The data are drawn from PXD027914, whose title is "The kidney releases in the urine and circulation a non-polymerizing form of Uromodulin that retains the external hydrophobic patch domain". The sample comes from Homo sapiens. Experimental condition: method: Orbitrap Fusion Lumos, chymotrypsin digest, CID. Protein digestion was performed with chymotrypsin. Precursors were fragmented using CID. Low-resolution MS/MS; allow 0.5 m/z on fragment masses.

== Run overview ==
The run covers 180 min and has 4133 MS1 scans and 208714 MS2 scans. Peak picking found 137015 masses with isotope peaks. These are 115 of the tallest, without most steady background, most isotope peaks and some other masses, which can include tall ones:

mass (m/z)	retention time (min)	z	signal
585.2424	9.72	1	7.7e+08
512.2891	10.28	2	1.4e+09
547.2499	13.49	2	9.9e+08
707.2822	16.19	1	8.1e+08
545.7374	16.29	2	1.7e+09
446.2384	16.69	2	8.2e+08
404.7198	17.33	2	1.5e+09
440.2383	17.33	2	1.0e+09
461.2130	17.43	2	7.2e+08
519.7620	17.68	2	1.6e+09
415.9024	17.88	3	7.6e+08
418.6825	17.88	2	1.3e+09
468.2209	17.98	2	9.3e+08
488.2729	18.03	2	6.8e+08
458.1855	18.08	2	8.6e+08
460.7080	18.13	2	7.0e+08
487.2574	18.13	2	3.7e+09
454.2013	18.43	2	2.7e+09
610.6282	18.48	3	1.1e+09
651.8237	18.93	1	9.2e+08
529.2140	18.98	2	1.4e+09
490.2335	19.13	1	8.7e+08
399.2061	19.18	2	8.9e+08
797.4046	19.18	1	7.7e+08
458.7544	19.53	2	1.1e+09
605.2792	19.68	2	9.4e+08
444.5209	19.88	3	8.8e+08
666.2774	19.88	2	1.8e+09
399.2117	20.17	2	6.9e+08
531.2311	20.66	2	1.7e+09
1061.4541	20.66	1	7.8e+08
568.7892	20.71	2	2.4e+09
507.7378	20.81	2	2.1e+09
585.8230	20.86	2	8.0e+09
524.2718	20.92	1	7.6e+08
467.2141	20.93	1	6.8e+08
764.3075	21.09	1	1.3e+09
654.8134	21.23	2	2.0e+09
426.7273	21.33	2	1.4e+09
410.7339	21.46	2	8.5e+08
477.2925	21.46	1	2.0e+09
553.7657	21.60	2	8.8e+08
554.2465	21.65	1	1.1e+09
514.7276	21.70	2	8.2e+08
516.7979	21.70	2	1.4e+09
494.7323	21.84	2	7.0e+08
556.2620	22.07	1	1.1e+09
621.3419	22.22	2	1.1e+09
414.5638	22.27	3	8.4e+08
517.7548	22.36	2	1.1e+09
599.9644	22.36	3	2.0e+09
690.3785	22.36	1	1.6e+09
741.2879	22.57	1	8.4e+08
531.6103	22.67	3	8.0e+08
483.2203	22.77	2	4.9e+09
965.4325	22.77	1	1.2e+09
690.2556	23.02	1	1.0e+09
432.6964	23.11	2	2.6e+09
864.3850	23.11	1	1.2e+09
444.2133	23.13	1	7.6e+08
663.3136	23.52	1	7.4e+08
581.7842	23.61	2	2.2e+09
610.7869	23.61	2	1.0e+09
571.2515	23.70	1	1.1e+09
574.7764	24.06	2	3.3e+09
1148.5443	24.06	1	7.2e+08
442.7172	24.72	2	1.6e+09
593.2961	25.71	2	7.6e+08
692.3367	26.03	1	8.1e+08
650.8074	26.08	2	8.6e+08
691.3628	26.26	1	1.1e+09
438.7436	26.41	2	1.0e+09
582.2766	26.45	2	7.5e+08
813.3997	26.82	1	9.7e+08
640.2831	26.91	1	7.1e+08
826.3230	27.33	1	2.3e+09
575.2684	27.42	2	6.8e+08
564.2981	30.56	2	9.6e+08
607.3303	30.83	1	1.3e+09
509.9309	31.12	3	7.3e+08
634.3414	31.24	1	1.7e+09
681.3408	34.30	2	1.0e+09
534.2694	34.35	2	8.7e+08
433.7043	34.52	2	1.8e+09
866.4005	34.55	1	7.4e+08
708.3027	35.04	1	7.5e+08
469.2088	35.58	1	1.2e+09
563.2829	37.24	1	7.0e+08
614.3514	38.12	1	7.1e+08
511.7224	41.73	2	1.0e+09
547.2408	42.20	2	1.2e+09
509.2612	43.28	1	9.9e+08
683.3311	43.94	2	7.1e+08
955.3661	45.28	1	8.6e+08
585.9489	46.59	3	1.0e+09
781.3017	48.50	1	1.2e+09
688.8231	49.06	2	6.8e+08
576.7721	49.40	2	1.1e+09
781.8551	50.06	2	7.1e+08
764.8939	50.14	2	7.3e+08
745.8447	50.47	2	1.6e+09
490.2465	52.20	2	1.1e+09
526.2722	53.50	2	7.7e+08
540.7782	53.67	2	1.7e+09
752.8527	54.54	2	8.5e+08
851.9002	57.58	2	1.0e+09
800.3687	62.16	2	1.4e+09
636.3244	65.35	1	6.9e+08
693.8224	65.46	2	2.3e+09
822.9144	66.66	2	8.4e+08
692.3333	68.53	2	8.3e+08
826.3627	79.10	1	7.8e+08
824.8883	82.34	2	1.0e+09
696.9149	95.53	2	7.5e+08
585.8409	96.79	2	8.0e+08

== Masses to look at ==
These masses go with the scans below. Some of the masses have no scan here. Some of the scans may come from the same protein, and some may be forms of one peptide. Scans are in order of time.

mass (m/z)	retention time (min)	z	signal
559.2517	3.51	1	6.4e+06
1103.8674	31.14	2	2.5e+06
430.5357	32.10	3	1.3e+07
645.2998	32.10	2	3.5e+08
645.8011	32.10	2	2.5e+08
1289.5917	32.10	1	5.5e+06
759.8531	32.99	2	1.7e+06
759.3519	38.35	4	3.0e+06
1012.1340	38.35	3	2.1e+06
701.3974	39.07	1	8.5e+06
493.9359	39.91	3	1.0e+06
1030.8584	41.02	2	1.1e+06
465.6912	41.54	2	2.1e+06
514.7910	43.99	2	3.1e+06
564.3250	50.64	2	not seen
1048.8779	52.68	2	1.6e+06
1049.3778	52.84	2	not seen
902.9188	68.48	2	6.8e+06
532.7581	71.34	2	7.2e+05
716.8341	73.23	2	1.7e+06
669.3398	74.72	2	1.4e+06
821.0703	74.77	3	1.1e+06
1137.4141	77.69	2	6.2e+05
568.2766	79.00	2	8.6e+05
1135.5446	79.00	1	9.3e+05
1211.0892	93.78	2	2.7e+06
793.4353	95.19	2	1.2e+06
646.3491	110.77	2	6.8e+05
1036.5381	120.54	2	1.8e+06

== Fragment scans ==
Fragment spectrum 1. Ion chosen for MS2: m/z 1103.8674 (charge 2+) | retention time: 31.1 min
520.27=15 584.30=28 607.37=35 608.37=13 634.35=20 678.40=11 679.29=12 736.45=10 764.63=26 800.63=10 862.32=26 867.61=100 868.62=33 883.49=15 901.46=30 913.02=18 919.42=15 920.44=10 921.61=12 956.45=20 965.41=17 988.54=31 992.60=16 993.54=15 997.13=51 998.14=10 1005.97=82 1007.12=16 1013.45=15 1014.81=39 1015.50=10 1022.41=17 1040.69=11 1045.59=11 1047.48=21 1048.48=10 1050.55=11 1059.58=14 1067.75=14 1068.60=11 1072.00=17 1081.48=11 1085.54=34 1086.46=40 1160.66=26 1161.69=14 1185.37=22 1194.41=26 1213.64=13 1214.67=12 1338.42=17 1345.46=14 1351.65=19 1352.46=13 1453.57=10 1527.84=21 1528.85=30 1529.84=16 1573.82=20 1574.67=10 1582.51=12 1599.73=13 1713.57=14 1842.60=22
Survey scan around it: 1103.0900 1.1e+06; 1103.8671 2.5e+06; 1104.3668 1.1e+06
Explained peaks: 956.45 (y8+), 1013.45 (y9+), 1185.37 (y11+), 1345.46 (y12+), 862.32 (b7+), 1022.41 (b8+), 1194.41 (b10+), 1338.42 (b12+), 1453.57 (b13+), 1582.51 (b14+), 1713.57 (b15+), 1842.60 (b16+), 965.41 (b17++), 1014.81 (b18++), 1005.97 (b18-H2O++)
Assignment: KC(cam)DNDNDC(cam)GDGSDEMESVC(cam)
Confidence: 99%

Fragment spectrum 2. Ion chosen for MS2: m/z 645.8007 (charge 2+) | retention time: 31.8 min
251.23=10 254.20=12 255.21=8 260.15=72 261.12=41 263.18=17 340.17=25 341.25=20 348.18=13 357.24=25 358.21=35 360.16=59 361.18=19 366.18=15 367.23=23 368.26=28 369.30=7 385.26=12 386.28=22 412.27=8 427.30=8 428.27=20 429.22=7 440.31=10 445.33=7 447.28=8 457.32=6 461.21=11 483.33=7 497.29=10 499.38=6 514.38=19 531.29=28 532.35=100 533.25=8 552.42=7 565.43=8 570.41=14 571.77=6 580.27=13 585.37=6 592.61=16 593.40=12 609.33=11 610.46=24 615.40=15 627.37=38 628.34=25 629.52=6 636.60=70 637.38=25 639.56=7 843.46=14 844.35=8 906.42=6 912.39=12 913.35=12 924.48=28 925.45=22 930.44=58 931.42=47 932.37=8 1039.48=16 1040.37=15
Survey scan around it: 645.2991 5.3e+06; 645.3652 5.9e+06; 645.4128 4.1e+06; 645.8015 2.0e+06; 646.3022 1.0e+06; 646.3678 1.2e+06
Explained peaks: 263.18 (y2+), 360.16 (y3+), 447.28 (y4+), 924.48 (y8+), 1039.48 (y9+), 251.23 (b2+), 366.18 (b3+), 843.46 (b7+), 930.44 (b8+), 906.42 (y8-H2O+), 348.18 (b3-H2O+), 445.33 (b4-H2O+), 912.39 (b8-H2O+), 636.60 (precursor-H2O++), 361.18 (y3+ M+1), 844.35 (b7+ M+1)
Assignment: HLDPENHSPPF picked at isotope +1
Confidence: 99%

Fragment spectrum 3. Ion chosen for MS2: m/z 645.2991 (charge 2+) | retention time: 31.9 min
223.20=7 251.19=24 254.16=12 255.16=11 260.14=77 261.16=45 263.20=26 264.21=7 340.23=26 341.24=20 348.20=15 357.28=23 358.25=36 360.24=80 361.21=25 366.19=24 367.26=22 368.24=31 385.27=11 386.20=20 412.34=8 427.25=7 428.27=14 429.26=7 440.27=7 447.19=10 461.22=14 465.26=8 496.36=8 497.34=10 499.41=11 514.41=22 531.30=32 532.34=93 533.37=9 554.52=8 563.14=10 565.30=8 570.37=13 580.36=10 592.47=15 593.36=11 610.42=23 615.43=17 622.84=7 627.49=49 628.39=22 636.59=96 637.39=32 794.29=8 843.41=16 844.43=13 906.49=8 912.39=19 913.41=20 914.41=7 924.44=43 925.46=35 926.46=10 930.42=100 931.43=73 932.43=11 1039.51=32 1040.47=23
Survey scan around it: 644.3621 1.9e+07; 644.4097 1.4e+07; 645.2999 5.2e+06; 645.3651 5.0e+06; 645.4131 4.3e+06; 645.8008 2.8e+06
Explained peaks: 263.20 (y2+), 360.24 (y3+), 447.19 (y4+), 924.44 (y8+), 1039.51 (y9+), 251.19 (b2+), 366.19 (b3+), 843.41 (b7+), 930.42 (b8+), 514.41 (b9++), 906.49 (y8-H2O+), 348.20 (b3-H2O+), 912.39 (b8-H2O+), 913.41 (b8-NH3+), 223.20 (a2+), 636.59 (precursor-H2O++), 361.21 (y3+ M+1), 914.41 (b8-NH3+ M+1), 931.43 (b8+ M+1), 1040.47 (y9+ M+1)
Assignment: HLDPENHSPPF
Confidence: 99%

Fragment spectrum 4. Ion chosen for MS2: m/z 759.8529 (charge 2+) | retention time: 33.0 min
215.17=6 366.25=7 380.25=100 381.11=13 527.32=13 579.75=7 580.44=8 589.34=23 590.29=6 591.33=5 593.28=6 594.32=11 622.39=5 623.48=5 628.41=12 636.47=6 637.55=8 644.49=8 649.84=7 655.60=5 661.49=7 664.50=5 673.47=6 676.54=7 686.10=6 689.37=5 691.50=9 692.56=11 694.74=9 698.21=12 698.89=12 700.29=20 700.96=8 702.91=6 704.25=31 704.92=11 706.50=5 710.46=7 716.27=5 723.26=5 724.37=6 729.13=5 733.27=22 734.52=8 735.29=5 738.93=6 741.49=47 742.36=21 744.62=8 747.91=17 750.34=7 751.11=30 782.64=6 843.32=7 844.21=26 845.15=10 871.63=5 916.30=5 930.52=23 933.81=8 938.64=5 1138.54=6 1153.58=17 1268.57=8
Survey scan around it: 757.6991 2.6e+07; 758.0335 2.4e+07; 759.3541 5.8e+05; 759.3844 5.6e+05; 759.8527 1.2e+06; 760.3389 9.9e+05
Against scan 3, the neutral mass is about 229.11 Da heavier. The peaks in common include that scan's b3+, b7+ and b8+. Shifted by that mass: that scan's y3+ to 589.34 (y5+ here), y4+ to 676.54 (y6+ here), y8+ to 1153.58 (y10+ here), y9+ to 1268.57 (y11+ here).
Explained peaks: 589.34 (y5+), 676.54 (y6+), 1153.58 (y10+), 1268.57 (y11+), 366.25 (b3+), 706.50 (b6+), 843.32 (b7+), 930.52 (b8+), 700.29 (b12++), 689.37 (b6-NH3+), 691.50 (y12++ or b12-H2O++), 751.11 (precursor-H2O++), 590.29 (y5+ M+1)
Assignment: HLDPENHSPPFQT
Confidence: 99%

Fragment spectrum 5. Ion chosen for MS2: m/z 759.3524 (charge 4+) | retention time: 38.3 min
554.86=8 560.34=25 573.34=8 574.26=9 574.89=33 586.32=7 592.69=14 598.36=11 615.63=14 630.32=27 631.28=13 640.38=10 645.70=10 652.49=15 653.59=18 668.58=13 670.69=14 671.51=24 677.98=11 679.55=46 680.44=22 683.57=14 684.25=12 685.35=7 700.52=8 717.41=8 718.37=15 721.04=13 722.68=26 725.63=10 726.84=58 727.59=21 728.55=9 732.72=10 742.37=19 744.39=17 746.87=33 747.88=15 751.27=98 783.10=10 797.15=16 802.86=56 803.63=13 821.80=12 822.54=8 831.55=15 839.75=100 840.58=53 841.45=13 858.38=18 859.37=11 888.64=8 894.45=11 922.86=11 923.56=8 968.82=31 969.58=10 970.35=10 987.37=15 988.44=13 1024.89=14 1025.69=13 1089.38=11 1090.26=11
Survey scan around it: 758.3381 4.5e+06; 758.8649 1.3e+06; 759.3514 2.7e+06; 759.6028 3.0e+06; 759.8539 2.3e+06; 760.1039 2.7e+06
Explained peaks: 573.34 (y5+), 630.32 (y6+), 744.39 (y7+), 858.38 (y8+), 987.37 (y9+), 679.55 (y12++), 725.63 (b13++), 839.75 (b15++), 802.86 (b21+++), 968.82 (b26+++), 631.28 (y6+ M+1), 859.37 (y8+ M+1)
Assignment: DKQVQPRSPAEVNNNPC(cam)LENNGGC(cam)SHL
Confidence: 99%

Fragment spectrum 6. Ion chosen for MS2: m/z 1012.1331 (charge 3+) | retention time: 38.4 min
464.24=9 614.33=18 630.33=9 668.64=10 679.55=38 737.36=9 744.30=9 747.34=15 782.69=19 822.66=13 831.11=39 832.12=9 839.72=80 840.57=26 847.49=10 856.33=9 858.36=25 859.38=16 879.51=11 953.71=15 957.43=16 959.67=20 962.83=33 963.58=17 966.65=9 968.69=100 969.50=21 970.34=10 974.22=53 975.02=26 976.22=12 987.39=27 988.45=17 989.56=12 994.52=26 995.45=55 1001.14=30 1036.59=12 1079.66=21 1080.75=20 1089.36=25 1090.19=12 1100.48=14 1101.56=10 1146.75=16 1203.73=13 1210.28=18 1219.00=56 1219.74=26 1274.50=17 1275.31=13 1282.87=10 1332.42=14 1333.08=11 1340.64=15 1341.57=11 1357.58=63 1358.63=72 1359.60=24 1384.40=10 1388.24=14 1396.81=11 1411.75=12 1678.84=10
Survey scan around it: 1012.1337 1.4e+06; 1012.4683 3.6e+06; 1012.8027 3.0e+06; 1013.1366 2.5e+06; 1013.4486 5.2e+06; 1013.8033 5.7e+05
The same neutral mass as scan 5, in a different charge state and at about the same time. Recurring here: scan 5's b15++, y6+, y7+, y8+, y9+ and y12++.
Explained peaks: 630.33 (y6+), 744.30 (y7+), 858.36 (y8+), 987.39 (y9+), 1100.48 (y10+), 1357.58 (y12+), 679.55 (y12++), 1219.00 (y22++), 1282.87 (y23++), 1332.42 (y24++), 974.22 (y26+++), 1036.59 (b9+), 668.64 (b12++), 782.69 (b14++), 839.72 (b15++), 1089.36 (b19++), 859.38 (y8+ M+1), 988.45 (y9+ M+1), 1101.56 (y10+ M+1)
Assignment: DKQVQPRSPAEVNNNPC(cam)LENNGGC(cam)SHL
Confidence: 90%

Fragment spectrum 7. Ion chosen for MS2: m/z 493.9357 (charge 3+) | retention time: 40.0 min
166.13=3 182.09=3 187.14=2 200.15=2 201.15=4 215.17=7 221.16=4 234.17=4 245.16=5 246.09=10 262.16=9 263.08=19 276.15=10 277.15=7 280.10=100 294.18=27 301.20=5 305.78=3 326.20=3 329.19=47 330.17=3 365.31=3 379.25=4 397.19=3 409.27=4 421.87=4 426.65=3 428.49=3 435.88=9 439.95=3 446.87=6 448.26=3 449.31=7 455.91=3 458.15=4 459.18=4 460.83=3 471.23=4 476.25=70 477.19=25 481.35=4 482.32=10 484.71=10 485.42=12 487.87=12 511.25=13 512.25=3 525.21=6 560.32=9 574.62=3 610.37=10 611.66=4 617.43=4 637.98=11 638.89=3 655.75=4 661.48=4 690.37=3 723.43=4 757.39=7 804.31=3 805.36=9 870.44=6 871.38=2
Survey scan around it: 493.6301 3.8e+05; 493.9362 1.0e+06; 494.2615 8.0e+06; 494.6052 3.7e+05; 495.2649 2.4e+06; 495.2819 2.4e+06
Explained peaks: 326.20 (y3+), 397.19 (y4+), 511.25 (y5+), 610.37 (y6+), 723.43 (y7+), 476.25 (y9++), 661.48 (y12++), 757.39 (b7+), 870.44 (b8+), 435.88 (b8++), 485.42 (b9++), 805.36 (y8-NH3+), 871.38 (b8+ M+1)
Assignment: TGVDREVIVNAAVH
Confidence: 99%

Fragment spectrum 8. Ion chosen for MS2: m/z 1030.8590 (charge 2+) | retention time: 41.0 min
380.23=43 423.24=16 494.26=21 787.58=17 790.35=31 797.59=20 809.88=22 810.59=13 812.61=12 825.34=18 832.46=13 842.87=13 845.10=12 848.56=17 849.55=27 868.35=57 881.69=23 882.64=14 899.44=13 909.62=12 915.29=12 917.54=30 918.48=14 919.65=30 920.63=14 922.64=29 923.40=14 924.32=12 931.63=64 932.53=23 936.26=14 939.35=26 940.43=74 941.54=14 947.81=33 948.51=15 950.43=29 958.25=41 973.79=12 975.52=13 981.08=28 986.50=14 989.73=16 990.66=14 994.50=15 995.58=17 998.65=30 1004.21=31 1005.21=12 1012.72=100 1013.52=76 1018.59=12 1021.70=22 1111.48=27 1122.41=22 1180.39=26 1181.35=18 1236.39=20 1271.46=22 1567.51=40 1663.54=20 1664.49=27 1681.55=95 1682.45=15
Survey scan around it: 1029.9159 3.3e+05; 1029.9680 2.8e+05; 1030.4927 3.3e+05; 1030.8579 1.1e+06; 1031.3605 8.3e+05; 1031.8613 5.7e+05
Explained peaks: 380.23 (y3+), 494.26 (y4+), 825.34 (y7+), 939.35 (y8+), 1111.48 (y10+), 1271.46 (y11+), 790.35 (b7+), 950.43 (b8+), 1122.41 (b10+), 1236.39 (b11+), 1567.51 (b14+), 1681.55 (b15+), 1663.54 (b15-H2O+), 1664.49 (b15-NH3+), 1021.70 (precursor-H2O++), 1682.45 (b15+ M+1)
Assignment: LC(cam)DGDNDC(cam)GDNSDENPTY
Confidence: 90%

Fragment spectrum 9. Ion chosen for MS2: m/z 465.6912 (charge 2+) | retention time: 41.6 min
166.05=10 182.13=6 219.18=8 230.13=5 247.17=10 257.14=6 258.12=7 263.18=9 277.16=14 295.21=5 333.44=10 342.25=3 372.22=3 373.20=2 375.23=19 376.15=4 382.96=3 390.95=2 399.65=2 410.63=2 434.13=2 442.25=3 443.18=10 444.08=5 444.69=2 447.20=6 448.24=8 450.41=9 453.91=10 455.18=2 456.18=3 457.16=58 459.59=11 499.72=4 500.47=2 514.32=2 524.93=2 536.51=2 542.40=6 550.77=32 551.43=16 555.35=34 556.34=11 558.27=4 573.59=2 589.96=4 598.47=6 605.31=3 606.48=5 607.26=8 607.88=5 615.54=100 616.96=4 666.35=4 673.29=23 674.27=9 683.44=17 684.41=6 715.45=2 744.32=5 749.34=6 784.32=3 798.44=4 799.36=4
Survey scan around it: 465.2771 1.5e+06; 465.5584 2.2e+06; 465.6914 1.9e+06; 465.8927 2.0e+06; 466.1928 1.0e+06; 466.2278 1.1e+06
Explained peaks: 257.14 (y2+), 372.22 (y3+), 558.27 (y4+), 673.29 (y5+), 744.32 (y6+), 258.12 (b2+), 230.13 (a2+), 457.16 (precursor-H2O++)
Assignment: WADWDTH
Confidence: 85%
Could also be: none of these (confidence 15%)

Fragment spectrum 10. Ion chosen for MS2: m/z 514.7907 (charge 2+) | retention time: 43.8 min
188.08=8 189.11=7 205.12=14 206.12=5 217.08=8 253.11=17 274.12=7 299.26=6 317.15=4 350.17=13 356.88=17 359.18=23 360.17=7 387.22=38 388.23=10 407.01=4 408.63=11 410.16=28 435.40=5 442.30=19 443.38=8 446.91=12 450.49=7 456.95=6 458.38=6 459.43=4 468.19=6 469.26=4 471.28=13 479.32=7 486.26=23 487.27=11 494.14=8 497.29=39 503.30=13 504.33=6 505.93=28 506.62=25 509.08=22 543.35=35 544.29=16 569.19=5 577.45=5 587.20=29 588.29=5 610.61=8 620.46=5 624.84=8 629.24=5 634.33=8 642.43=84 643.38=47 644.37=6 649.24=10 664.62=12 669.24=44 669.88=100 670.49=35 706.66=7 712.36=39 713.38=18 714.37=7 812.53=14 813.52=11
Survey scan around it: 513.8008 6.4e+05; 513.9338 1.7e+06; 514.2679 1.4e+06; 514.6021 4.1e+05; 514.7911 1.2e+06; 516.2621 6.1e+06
Explained peaks: 442.30 (y4+), 543.35 (y5+), 642.43 (y6+), 812.53 (y8+), 471.28 (y9++), 217.08 (b2+), 274.12 (b3+), 387.22 (b4+), 486.26 (b5+), 587.20 (b6+), 468.19 (b5-H2O+), 359.18 (a4+), 505.93 (precursor-H2O++), 388.23 (b4+ M+1), 544.29 (y5+ M+1), 588.29 (b6+ M+1)
Assignment: SEGIVTPRGL
Confidence: 99%

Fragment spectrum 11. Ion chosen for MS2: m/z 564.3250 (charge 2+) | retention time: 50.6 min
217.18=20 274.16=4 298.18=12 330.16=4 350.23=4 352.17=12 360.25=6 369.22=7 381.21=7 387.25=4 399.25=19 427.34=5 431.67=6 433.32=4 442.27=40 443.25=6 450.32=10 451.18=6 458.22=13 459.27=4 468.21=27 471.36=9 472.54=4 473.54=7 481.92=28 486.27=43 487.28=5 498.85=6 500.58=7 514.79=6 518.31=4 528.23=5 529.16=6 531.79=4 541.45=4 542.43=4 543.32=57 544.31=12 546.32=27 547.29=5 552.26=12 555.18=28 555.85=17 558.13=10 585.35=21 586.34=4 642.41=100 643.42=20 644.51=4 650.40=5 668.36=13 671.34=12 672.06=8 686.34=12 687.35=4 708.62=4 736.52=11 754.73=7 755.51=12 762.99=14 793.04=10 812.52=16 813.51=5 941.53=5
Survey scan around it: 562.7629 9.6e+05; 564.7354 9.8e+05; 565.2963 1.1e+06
Against scan 10, this peptide measures about 99.07 Da heavier. Recurring here: that scan's y4+, y5+, y6+, y8+ and y9++. Moved by the same mass: scan 10's b4+ to 486.27 (b5+ here), b5+ to 585.35 (b6+ here), b6+ to 686.34 (b7+ here).
Explained peaks: 442.27 (y4+), 543.32 (y5+), 642.41 (y6+), 755.51 (y7+), 812.52 (y8+), 941.53 (y9+), 471.36 (y9++), 514.79 (y10++), 486.27 (b5+), 585.35 (b6+), 686.34 (b7+), 298.18 (b3-H2O+), 468.21 (b5-H2O+), 668.36 (b7-H2O+), 555.18 (precursor-H2O++), 443.25 (y4+ M+1), 487.28 (b5+ M+1), 544.31 (y5+ M+1), 586.34 (b6+ M+1), 643.42 (y6+ M+1), 687.35 (b7+ M+1), 813.51 (y8+ M+1)
Assignment: VSEGIVTPRGL
Confidence: 99%

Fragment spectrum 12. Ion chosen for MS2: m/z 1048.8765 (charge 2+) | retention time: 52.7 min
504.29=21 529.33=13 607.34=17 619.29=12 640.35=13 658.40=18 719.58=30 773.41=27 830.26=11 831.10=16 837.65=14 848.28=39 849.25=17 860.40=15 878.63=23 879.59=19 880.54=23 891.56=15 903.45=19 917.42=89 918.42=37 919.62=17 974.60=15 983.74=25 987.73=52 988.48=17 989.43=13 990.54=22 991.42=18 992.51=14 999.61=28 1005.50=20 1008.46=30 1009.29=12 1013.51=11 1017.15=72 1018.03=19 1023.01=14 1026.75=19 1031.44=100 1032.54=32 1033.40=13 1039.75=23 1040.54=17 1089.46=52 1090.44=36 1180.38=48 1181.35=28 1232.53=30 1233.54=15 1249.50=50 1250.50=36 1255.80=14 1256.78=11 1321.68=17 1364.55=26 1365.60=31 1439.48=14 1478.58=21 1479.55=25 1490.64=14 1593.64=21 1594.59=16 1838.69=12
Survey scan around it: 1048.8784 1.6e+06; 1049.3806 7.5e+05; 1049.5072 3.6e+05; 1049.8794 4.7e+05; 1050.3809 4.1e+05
Explained peaks: 529.33 (y4+), 658.40 (y5+), 773.41 (y6+), 860.40 (y7+), 917.42 (y8+), 1089.46 (y10+), 1249.50 (y11+), 1364.55 (y12+), 1478.58 (y13+), 1593.64 (y14+), 999.61 (y17++), 504.29 (b4+), 619.29 (b5+), 848.28 (b7+), 1008.46 (b8+), 1180.38 (b10+), 1439.48 (b13+), 640.35 (y5-H2O+), 830.26 (b7-H2O+), 1039.75 (precursor-H2O++), 849.25 (b7+ M+1), 918.42 (y8+ M+1), 1009.29 (b8+ M+1), 1090.44 (y10+ M+1), 1181.35 (b10+ M+1), 1250.50 (y11+ M+1), 1594.59 (y14+ M+1)
Assignment: VC(cam)DEDNDC(cam)GDGSDELM(ox)HL
Confidence: 99%

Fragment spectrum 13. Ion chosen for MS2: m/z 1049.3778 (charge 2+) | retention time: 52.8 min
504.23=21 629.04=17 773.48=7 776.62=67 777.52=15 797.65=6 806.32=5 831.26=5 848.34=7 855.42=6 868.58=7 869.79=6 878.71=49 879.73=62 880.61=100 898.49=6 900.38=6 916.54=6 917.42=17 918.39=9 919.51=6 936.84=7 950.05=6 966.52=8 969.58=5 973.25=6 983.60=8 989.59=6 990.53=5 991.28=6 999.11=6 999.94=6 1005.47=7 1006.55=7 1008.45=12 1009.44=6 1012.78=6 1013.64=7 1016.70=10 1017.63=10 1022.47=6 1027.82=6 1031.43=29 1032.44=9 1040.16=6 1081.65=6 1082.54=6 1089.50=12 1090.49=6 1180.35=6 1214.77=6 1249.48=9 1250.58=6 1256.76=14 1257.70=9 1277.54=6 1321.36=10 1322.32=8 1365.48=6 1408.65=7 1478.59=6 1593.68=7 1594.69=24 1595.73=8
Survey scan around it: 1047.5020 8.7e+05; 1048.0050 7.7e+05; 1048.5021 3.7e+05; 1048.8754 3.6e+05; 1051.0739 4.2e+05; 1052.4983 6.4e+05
Explained peaks: 773.48 (y6+), 917.42 (y8+), 1032.44 (y9+), 1089.50 (y10+), 1249.48 (y11+), 1478.59 (y13+), 1593.68 (y14+), 504.23 (b4+), 848.34 (b7+), 1008.45 (b8+), 1180.35 (b10+), 900.38 (y8-NH3+), 831.26 (b7-NH3+), 991.28 (b8-NH3+), 918.39 (y8+ M+1), 1009.44 (b8+ M+1), 1090.49 (y10+ M+1), 1250.58 (y11+ M+1)
Assignment: VC(cam)DEDNDC(cam)GDGSDELM(ox)HL picked at isotope +1
Confidence: 99%

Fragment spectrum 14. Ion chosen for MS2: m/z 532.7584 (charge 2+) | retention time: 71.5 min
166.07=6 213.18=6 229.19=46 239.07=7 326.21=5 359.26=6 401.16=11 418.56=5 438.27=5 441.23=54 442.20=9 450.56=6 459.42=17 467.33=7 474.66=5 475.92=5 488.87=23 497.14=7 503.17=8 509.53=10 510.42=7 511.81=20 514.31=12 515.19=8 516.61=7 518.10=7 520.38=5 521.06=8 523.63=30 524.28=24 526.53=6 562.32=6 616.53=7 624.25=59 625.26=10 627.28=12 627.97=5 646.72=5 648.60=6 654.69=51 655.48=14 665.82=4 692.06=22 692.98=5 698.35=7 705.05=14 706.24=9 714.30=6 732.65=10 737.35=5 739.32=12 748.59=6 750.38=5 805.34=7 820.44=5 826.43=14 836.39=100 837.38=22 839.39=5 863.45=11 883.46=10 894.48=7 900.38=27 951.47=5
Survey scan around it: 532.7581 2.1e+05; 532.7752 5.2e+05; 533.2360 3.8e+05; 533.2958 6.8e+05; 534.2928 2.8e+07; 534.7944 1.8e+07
Explained peaks: 239.07 (y2+), 624.25 (y5+), 739.32 (y6+), 951.47 (y8+), 213.18 (b2+), 326.21 (b3+), 441.23 (b4+), 698.35 (b6+), 826.43 (b7+), 883.46 (b8+), 520.38 (b5-H2O+), 523.63 (precursor-H2O++), 442.20 (b4+ M+1), 625.26 (y5+ M+1)
Assignment: IVLDPC(cam)QGY
Confidence: 99%

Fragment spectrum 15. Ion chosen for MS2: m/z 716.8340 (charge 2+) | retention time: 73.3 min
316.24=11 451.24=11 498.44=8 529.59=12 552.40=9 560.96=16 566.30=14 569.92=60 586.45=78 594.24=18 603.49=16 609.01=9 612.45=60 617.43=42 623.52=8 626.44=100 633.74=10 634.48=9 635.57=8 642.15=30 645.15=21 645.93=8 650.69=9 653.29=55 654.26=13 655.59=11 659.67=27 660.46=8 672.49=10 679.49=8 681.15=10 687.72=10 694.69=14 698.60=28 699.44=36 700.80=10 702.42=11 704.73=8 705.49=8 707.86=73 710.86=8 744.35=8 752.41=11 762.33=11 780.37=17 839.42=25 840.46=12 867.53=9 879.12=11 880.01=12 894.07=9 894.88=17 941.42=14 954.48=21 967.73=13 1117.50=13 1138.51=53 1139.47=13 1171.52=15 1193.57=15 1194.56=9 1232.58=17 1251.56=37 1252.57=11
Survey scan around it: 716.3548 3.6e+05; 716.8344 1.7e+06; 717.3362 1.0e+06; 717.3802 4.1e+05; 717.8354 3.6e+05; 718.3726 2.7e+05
Explained peaks: 451.24 (y3+), 566.30 (y4+), 653.29 (y5+), 752.41 (y6+), 839.42 (y7+), 954.48 (y8+), 1117.50 (y9+), 1232.58 (y10+), 316.24 (b3+), 594.24 (b5+), 681.15 (b6+), 780.37 (b7+), 867.53 (b8+), 1138.51 (b10+), 569.92 (b10++), 1251.56 (b11+), 626.44 (b11++), 762.33 (b7-H2O+), 707.86 (precursor-H2O++), 654.26 (y5+ M+1), 840.46 (y7+ M+1), 1139.47 (b10+ M+1), 1252.57 (b11+ M+1)
Assignment: SLDYDSVSDRIY
Confidence: 99%

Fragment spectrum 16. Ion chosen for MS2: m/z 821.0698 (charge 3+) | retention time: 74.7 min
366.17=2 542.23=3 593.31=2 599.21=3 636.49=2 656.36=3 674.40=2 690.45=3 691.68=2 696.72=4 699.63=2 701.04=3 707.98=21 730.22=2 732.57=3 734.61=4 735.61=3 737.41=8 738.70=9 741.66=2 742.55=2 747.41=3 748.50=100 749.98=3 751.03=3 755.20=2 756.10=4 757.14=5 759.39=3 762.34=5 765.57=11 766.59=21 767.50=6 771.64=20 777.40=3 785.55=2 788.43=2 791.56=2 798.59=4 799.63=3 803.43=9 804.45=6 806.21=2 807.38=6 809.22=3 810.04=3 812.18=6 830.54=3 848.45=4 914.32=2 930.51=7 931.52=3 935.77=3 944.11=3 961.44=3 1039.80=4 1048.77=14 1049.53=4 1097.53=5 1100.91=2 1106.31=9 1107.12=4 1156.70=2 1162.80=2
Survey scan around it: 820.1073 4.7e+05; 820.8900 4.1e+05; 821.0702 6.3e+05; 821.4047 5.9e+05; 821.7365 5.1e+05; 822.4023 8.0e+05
Explained peaks: 734.61 (y6+), 848.45 (y7+), 961.44 (y8+), 766.59 (y13++), 810.04 (y14++), 1048.77 (y18++), 1106.31 (y19++), 1162.80 (y20++), 366.17 (b3+), 930.51 (b8+), 738.70 (b19+++), 771.64 (b20+++), 830.54 (y7-H2O+), 765.57 (b20-H2O+++), 931.52 (b8+ M+1)
Assignment: HLDPENHSPPFQTINVERTVM
Confidence: 99%

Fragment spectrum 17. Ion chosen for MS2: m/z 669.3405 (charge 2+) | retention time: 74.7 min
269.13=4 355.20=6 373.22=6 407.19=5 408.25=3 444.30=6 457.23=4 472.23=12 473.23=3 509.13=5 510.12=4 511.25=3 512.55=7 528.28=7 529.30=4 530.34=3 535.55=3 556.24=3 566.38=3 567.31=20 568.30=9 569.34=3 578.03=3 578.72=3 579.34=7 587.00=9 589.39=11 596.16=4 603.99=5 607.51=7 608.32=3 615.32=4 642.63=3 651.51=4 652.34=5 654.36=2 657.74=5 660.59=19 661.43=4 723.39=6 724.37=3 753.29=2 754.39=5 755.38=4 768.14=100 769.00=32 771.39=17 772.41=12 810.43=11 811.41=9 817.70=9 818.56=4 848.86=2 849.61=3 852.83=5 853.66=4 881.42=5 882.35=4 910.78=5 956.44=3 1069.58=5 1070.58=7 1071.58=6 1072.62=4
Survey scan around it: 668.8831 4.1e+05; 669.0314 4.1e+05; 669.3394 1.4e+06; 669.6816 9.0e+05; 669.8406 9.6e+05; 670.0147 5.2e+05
Explained peaks: 269.13 (y2+), 567.31 (y5+), 723.39 (y7+), 810.43 (y8+), 881.42 (y9+), 457.23 (b4+), 528.28 (b5+), 615.32 (b6+), 771.39 (b8+), 956.44 (b10+), 1069.58 (b11+), 654.36 (b7-H2O+), 754.39 (b8-NH3+), 660.59 (precursor-H2O++), 568.30 (y5+ M+1), 724.37 (y7+ M+1)
Assignment: TQNLASGVGQISY
Confidence: 99%

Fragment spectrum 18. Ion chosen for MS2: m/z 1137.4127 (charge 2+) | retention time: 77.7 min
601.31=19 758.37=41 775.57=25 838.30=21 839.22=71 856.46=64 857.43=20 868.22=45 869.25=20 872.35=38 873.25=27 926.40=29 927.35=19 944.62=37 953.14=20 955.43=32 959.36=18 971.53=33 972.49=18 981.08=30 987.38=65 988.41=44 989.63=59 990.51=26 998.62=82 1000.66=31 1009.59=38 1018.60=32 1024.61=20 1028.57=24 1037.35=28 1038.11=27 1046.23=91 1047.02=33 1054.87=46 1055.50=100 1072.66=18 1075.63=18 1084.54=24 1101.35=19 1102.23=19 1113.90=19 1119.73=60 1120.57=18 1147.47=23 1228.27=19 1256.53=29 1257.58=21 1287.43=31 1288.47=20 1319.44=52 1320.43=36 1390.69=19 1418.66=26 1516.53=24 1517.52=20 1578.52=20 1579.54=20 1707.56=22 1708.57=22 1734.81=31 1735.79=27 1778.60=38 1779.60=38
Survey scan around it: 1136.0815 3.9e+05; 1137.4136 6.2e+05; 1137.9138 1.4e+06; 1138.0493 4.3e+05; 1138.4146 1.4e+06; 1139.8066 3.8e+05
Explained peaks: 955.43 (y9+), 1287.43 (y12+), 1516.53 (y14+), 758.37 (b5+), 872.35 (b6+), 987.38 (b7+), 1147.47 (b8+), 1319.44 (b10+), 1578.52 (b13+), 1707.56 (b14+), 1778.60 (b15+), 1054.87 (b18++), 959.36 (a7+), 873.25 (b6+ M+1), 988.41 (b7+ M+1), 1288.47 (y12+ M+1), 1320.43 (b10+ M+1), 1517.52 (y14+ M+1), 1579.54 (b13+ M+1), 1708.57 (b14+ M+1), 1779.60 (b15+ M+1)
Assignment: RC(cam)DYYNDC(cam)GDGSDEAGC(cam)LF
Confidence: 99%

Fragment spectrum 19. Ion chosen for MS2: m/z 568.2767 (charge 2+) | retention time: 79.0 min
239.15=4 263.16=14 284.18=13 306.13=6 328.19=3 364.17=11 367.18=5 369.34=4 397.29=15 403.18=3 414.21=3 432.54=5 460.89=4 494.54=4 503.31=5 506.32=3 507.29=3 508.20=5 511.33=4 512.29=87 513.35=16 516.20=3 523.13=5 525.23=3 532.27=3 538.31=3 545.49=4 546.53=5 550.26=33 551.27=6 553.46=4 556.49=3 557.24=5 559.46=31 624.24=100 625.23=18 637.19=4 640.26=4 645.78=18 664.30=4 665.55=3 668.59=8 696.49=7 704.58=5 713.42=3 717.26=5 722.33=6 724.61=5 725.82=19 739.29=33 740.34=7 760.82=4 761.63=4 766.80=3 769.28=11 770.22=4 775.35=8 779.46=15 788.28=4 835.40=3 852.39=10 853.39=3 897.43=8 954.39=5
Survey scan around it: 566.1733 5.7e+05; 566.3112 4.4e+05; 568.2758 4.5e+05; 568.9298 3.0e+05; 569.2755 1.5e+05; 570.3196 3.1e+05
Relative to scan 14, the neutral mass is about 71.04 Da heavier. Recurring here: that scan's y2+, y5+ and y6+. Shifted by that mass: scan 14's b2+ to 284.18 (b3+ here), b3+ to 397.29 (b4+ here), b4+ to 512.29 (b5+ here), b6+ to 769.28 (b7+ here), b7+ to 897.43 (b8+ here).
Explained peaks: 239.15 (y2+), 367.18 (y3+), 624.24 (y5+), 739.29 (y6+), 852.39 (y7+), 284.18 (b3+), 397.29 (b4+), 512.29 (b5+), 769.28 (b7+), 897.43 (b8+), 954.39 (b9+), 722.33 (y6-NH3+), 835.40 (y7-NH3+), 369.34 (a4+), 559.46 (precursor-H2O++), 513.35 (b5+ M+1), 625.23 (y5+ M+1), 740.34 (y6+ M+1), 770.22 (b7+ M+1), 853.39 (y7+ M+1)
Assignment: AIVLDPC(cam)QGY
Confidence: 99%

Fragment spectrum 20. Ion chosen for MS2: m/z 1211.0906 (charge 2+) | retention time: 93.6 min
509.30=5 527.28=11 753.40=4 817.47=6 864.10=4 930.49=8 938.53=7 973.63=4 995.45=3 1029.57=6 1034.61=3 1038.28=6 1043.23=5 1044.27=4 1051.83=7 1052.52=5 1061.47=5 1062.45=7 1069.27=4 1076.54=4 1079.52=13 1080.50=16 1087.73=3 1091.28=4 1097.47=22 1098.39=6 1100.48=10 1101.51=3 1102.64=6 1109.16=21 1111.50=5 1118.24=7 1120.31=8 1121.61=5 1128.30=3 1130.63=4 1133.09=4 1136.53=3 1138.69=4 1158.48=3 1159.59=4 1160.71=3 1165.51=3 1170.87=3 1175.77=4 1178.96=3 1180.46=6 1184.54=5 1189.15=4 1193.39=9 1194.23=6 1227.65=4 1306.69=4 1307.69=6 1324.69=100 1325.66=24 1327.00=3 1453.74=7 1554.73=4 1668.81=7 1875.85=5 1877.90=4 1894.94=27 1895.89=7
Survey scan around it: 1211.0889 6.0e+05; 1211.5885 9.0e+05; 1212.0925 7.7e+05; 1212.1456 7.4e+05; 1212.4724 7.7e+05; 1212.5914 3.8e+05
Explained peaks: 817.47 (y6+), 930.49 (y7+), 1029.57 (y8+), 1130.63 (y9+), 1227.65 (y10+), 1324.69 (y11+), 1453.74 (y12+), 1554.73 (y13+), 1668.81 (y14+), 1894.94 (y16+), 1076.54 (y18++), 1120.31 (y19++), 527.28 (b5+), 753.40 (b7+), 1097.47 (b10+), 1875.85 (b17+), 1109.16 (b20++), 1306.69 (y11-H2O+), 1307.69 (y11-NH3+), 1877.90 (y16-NH3+), 509.30 (b5-H2O+), 1079.52 (b10-H2O+), 1080.50 (b10-NH3+), 1098.39 (b10+ M+1), 1325.66 (y11+ M+1), 1895.89 (y16+ M+1)
Assignment: (pyro)-QASKEPENTEPPTVIRDNINW
Confidence: 99%

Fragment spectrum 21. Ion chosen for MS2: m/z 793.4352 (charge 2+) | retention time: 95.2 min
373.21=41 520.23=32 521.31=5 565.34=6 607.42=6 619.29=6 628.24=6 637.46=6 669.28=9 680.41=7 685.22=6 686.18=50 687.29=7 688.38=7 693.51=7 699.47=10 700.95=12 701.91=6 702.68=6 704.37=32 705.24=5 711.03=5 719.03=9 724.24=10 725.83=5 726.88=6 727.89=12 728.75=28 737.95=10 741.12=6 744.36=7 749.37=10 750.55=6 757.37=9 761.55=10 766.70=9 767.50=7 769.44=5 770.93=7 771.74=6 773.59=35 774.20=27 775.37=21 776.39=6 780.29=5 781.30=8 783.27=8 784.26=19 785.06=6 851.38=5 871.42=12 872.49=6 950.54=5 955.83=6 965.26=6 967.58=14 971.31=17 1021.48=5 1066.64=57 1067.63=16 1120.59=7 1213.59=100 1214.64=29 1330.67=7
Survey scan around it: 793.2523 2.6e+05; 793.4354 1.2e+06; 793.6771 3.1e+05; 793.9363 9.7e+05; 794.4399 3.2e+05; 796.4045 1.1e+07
Explained peaks: 373.21 (y4+), 520.23 (y5+), 619.29 (y6+), 1021.48 (y10+), 1120.59 (y11+), 1330.67 (y13+), 565.34 (b5+), 680.41 (b6+), 967.58 (b9+), 1066.64 (b10+), 1213.59 (b11+), 699.47 (b13++), 727.89 (b14++), 749.37 (b7-H2O+), 950.54 (b9-NH3+), 784.26 (precursor-H2O++), 521.31 (y5+ M+1), 1067.63 (b10+ M+1), 1214.64 (b11+ M+1)
Assignment: RVPIVN(deam)SSLVM(ox)PSGL
Confidence: 98%

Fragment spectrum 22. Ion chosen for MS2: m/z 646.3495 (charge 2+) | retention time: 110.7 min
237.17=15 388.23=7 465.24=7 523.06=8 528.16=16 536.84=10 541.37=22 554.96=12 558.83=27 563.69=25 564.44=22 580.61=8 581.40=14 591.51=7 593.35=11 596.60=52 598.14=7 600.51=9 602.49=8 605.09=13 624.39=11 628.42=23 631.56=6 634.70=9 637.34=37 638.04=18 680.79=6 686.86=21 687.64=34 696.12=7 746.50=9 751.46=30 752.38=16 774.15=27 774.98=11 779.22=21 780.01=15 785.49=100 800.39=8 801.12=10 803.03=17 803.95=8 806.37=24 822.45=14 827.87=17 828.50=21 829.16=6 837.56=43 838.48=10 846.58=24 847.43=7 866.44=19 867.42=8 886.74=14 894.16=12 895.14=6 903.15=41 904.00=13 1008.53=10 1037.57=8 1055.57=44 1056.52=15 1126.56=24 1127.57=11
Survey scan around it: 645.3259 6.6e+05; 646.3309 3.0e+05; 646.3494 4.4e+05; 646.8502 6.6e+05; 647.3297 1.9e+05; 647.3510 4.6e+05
Explained peaks: 237.17 (y2+), 593.35 (y6+), 751.46 (y8+), 1008.53 (y11+), 541.37 (b6+), 598.14 (b7+), 1055.57 (b12+), 1126.56 (b13+), 1037.57 (b12-H2O+), 637.34 (precursor-H2O++), 1056.52 (b12+ M+1), 1127.57 (b13+ M+1)
Assignment: VIASGIGTADGIAF
Confidence: 90%

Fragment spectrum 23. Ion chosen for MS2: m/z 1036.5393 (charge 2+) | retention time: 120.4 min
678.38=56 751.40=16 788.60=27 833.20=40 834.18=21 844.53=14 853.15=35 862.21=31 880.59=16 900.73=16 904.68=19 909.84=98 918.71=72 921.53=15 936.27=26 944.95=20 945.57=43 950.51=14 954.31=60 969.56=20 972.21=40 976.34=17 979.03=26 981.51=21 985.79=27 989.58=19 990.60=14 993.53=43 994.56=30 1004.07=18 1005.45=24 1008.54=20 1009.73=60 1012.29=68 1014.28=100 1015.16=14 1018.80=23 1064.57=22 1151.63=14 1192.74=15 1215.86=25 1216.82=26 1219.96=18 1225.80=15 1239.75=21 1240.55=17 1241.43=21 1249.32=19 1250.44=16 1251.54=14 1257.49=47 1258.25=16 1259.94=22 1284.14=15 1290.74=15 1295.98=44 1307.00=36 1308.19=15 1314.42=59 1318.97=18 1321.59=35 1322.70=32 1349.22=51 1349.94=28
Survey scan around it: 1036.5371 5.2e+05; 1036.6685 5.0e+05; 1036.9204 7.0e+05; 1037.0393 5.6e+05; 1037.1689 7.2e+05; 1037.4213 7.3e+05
Against scan 22, the neutral mass is about 780.38 Da heavier. Shared peaks include that scan's y8+ and y11+. Shifted by that mass: scan 22's b6+ to 1321.59 (b14+ here).
Explained peaks: 751.40 (y8+), 921.53 (y10+), 1008.54 (y11+), 1192.74 (y13+), 880.59 (b9+), 993.53 (b10+), 1064.57 (b11+), 1151.63 (b12+), 1321.59 (b14+), 918.71 (b20++), 994.56 (b10+ M+1), 1322.70 (b14+ M+1)
Assignment: SSGIHTPTVIASGIGTADGIAF
Confidence: 90%

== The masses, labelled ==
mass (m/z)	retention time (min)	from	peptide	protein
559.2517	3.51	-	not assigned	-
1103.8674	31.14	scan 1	KC(cam)DNDNDC(cam)GDGSDEMESVC(cam)	LRP2
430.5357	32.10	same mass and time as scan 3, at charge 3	HLDPENHSPPF	LRP2
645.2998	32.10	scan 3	HLDPENHSPPF	LRP2
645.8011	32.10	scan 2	HLDPENHSPPF picked at isotope +1	LRP2
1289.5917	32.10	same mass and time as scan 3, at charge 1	HLDPENHSPPF	LRP2
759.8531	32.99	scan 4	HLDPENHSPPFQT	LRP2
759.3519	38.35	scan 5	DKQVQPRSPAEVNNNPC(cam)LENNGGC(cam)SHL	LRP2
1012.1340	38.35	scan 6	DKQVQPRSPAEVNNNPC(cam)LENNGGC(cam)SHL	LRP2
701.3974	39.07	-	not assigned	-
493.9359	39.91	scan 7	TGVDREVIVNAAVH	LRP2
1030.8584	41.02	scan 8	LC(cam)DGDNDC(cam)GDNSDENPTY	LRP2
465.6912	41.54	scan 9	WADWDTH	LRP2
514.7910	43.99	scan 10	SEGIVTPRGL	LRP2
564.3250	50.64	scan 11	VSEGIVTPRGL	LRP2
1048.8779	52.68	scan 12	VC(cam)DEDNDC(cam)GDGSDELM(ox)HL	LRP2
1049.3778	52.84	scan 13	VC(cam)DEDNDC(cam)GDGSDELM(ox)HL picked at isotope +1	LRP2
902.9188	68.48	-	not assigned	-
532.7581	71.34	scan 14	IVLDPC(cam)QGY	LRP2
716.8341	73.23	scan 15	SLDYDSVSDRIY	LRP2
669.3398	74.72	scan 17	TQNLASGVGQISY	LRP2
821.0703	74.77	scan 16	HLDPENHSPPFQTINVERTVM	LRP2
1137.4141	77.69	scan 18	RC(cam)DYYNDC(cam)GDGSDEAGC(cam)LF	LRP2
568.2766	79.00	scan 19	AIVLDPC(cam)QGY	LRP2
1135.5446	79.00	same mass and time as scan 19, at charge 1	AIVLDPC(cam)QGY	LRP2
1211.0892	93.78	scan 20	(pyro)-QASKEPENTEPPTVIRDNINW	LRP2
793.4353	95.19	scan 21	RVPIVN(deam)SSLVM(ox)PSGL	LRP2
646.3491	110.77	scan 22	VIASGIGTADGIAF	LRP2
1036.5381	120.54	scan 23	SSGIHTPTVIASGIGTADGIAF	LRP2

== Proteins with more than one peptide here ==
- Scans 1, 2, 3, 4, 5, 6, 7, 8, 9, 10, 11, 12, 13, 14, 15, 16, 17, 18, 19, 20, 21, 22 and 23: 20 peptides of Low-density lipoprotein receptor-related protein 2 (LRP2, P98164). These scans cover residues 2229-2239, 2302-2322, 2330-2356, 2402-2434, 2436-2448, 2452-2473, 2511-2520, 2523-2529, 2542-2556, 2581-2594, 2718-2736, 2759-2777, 2841-2858 and 3050-3067 of its 4655 residues.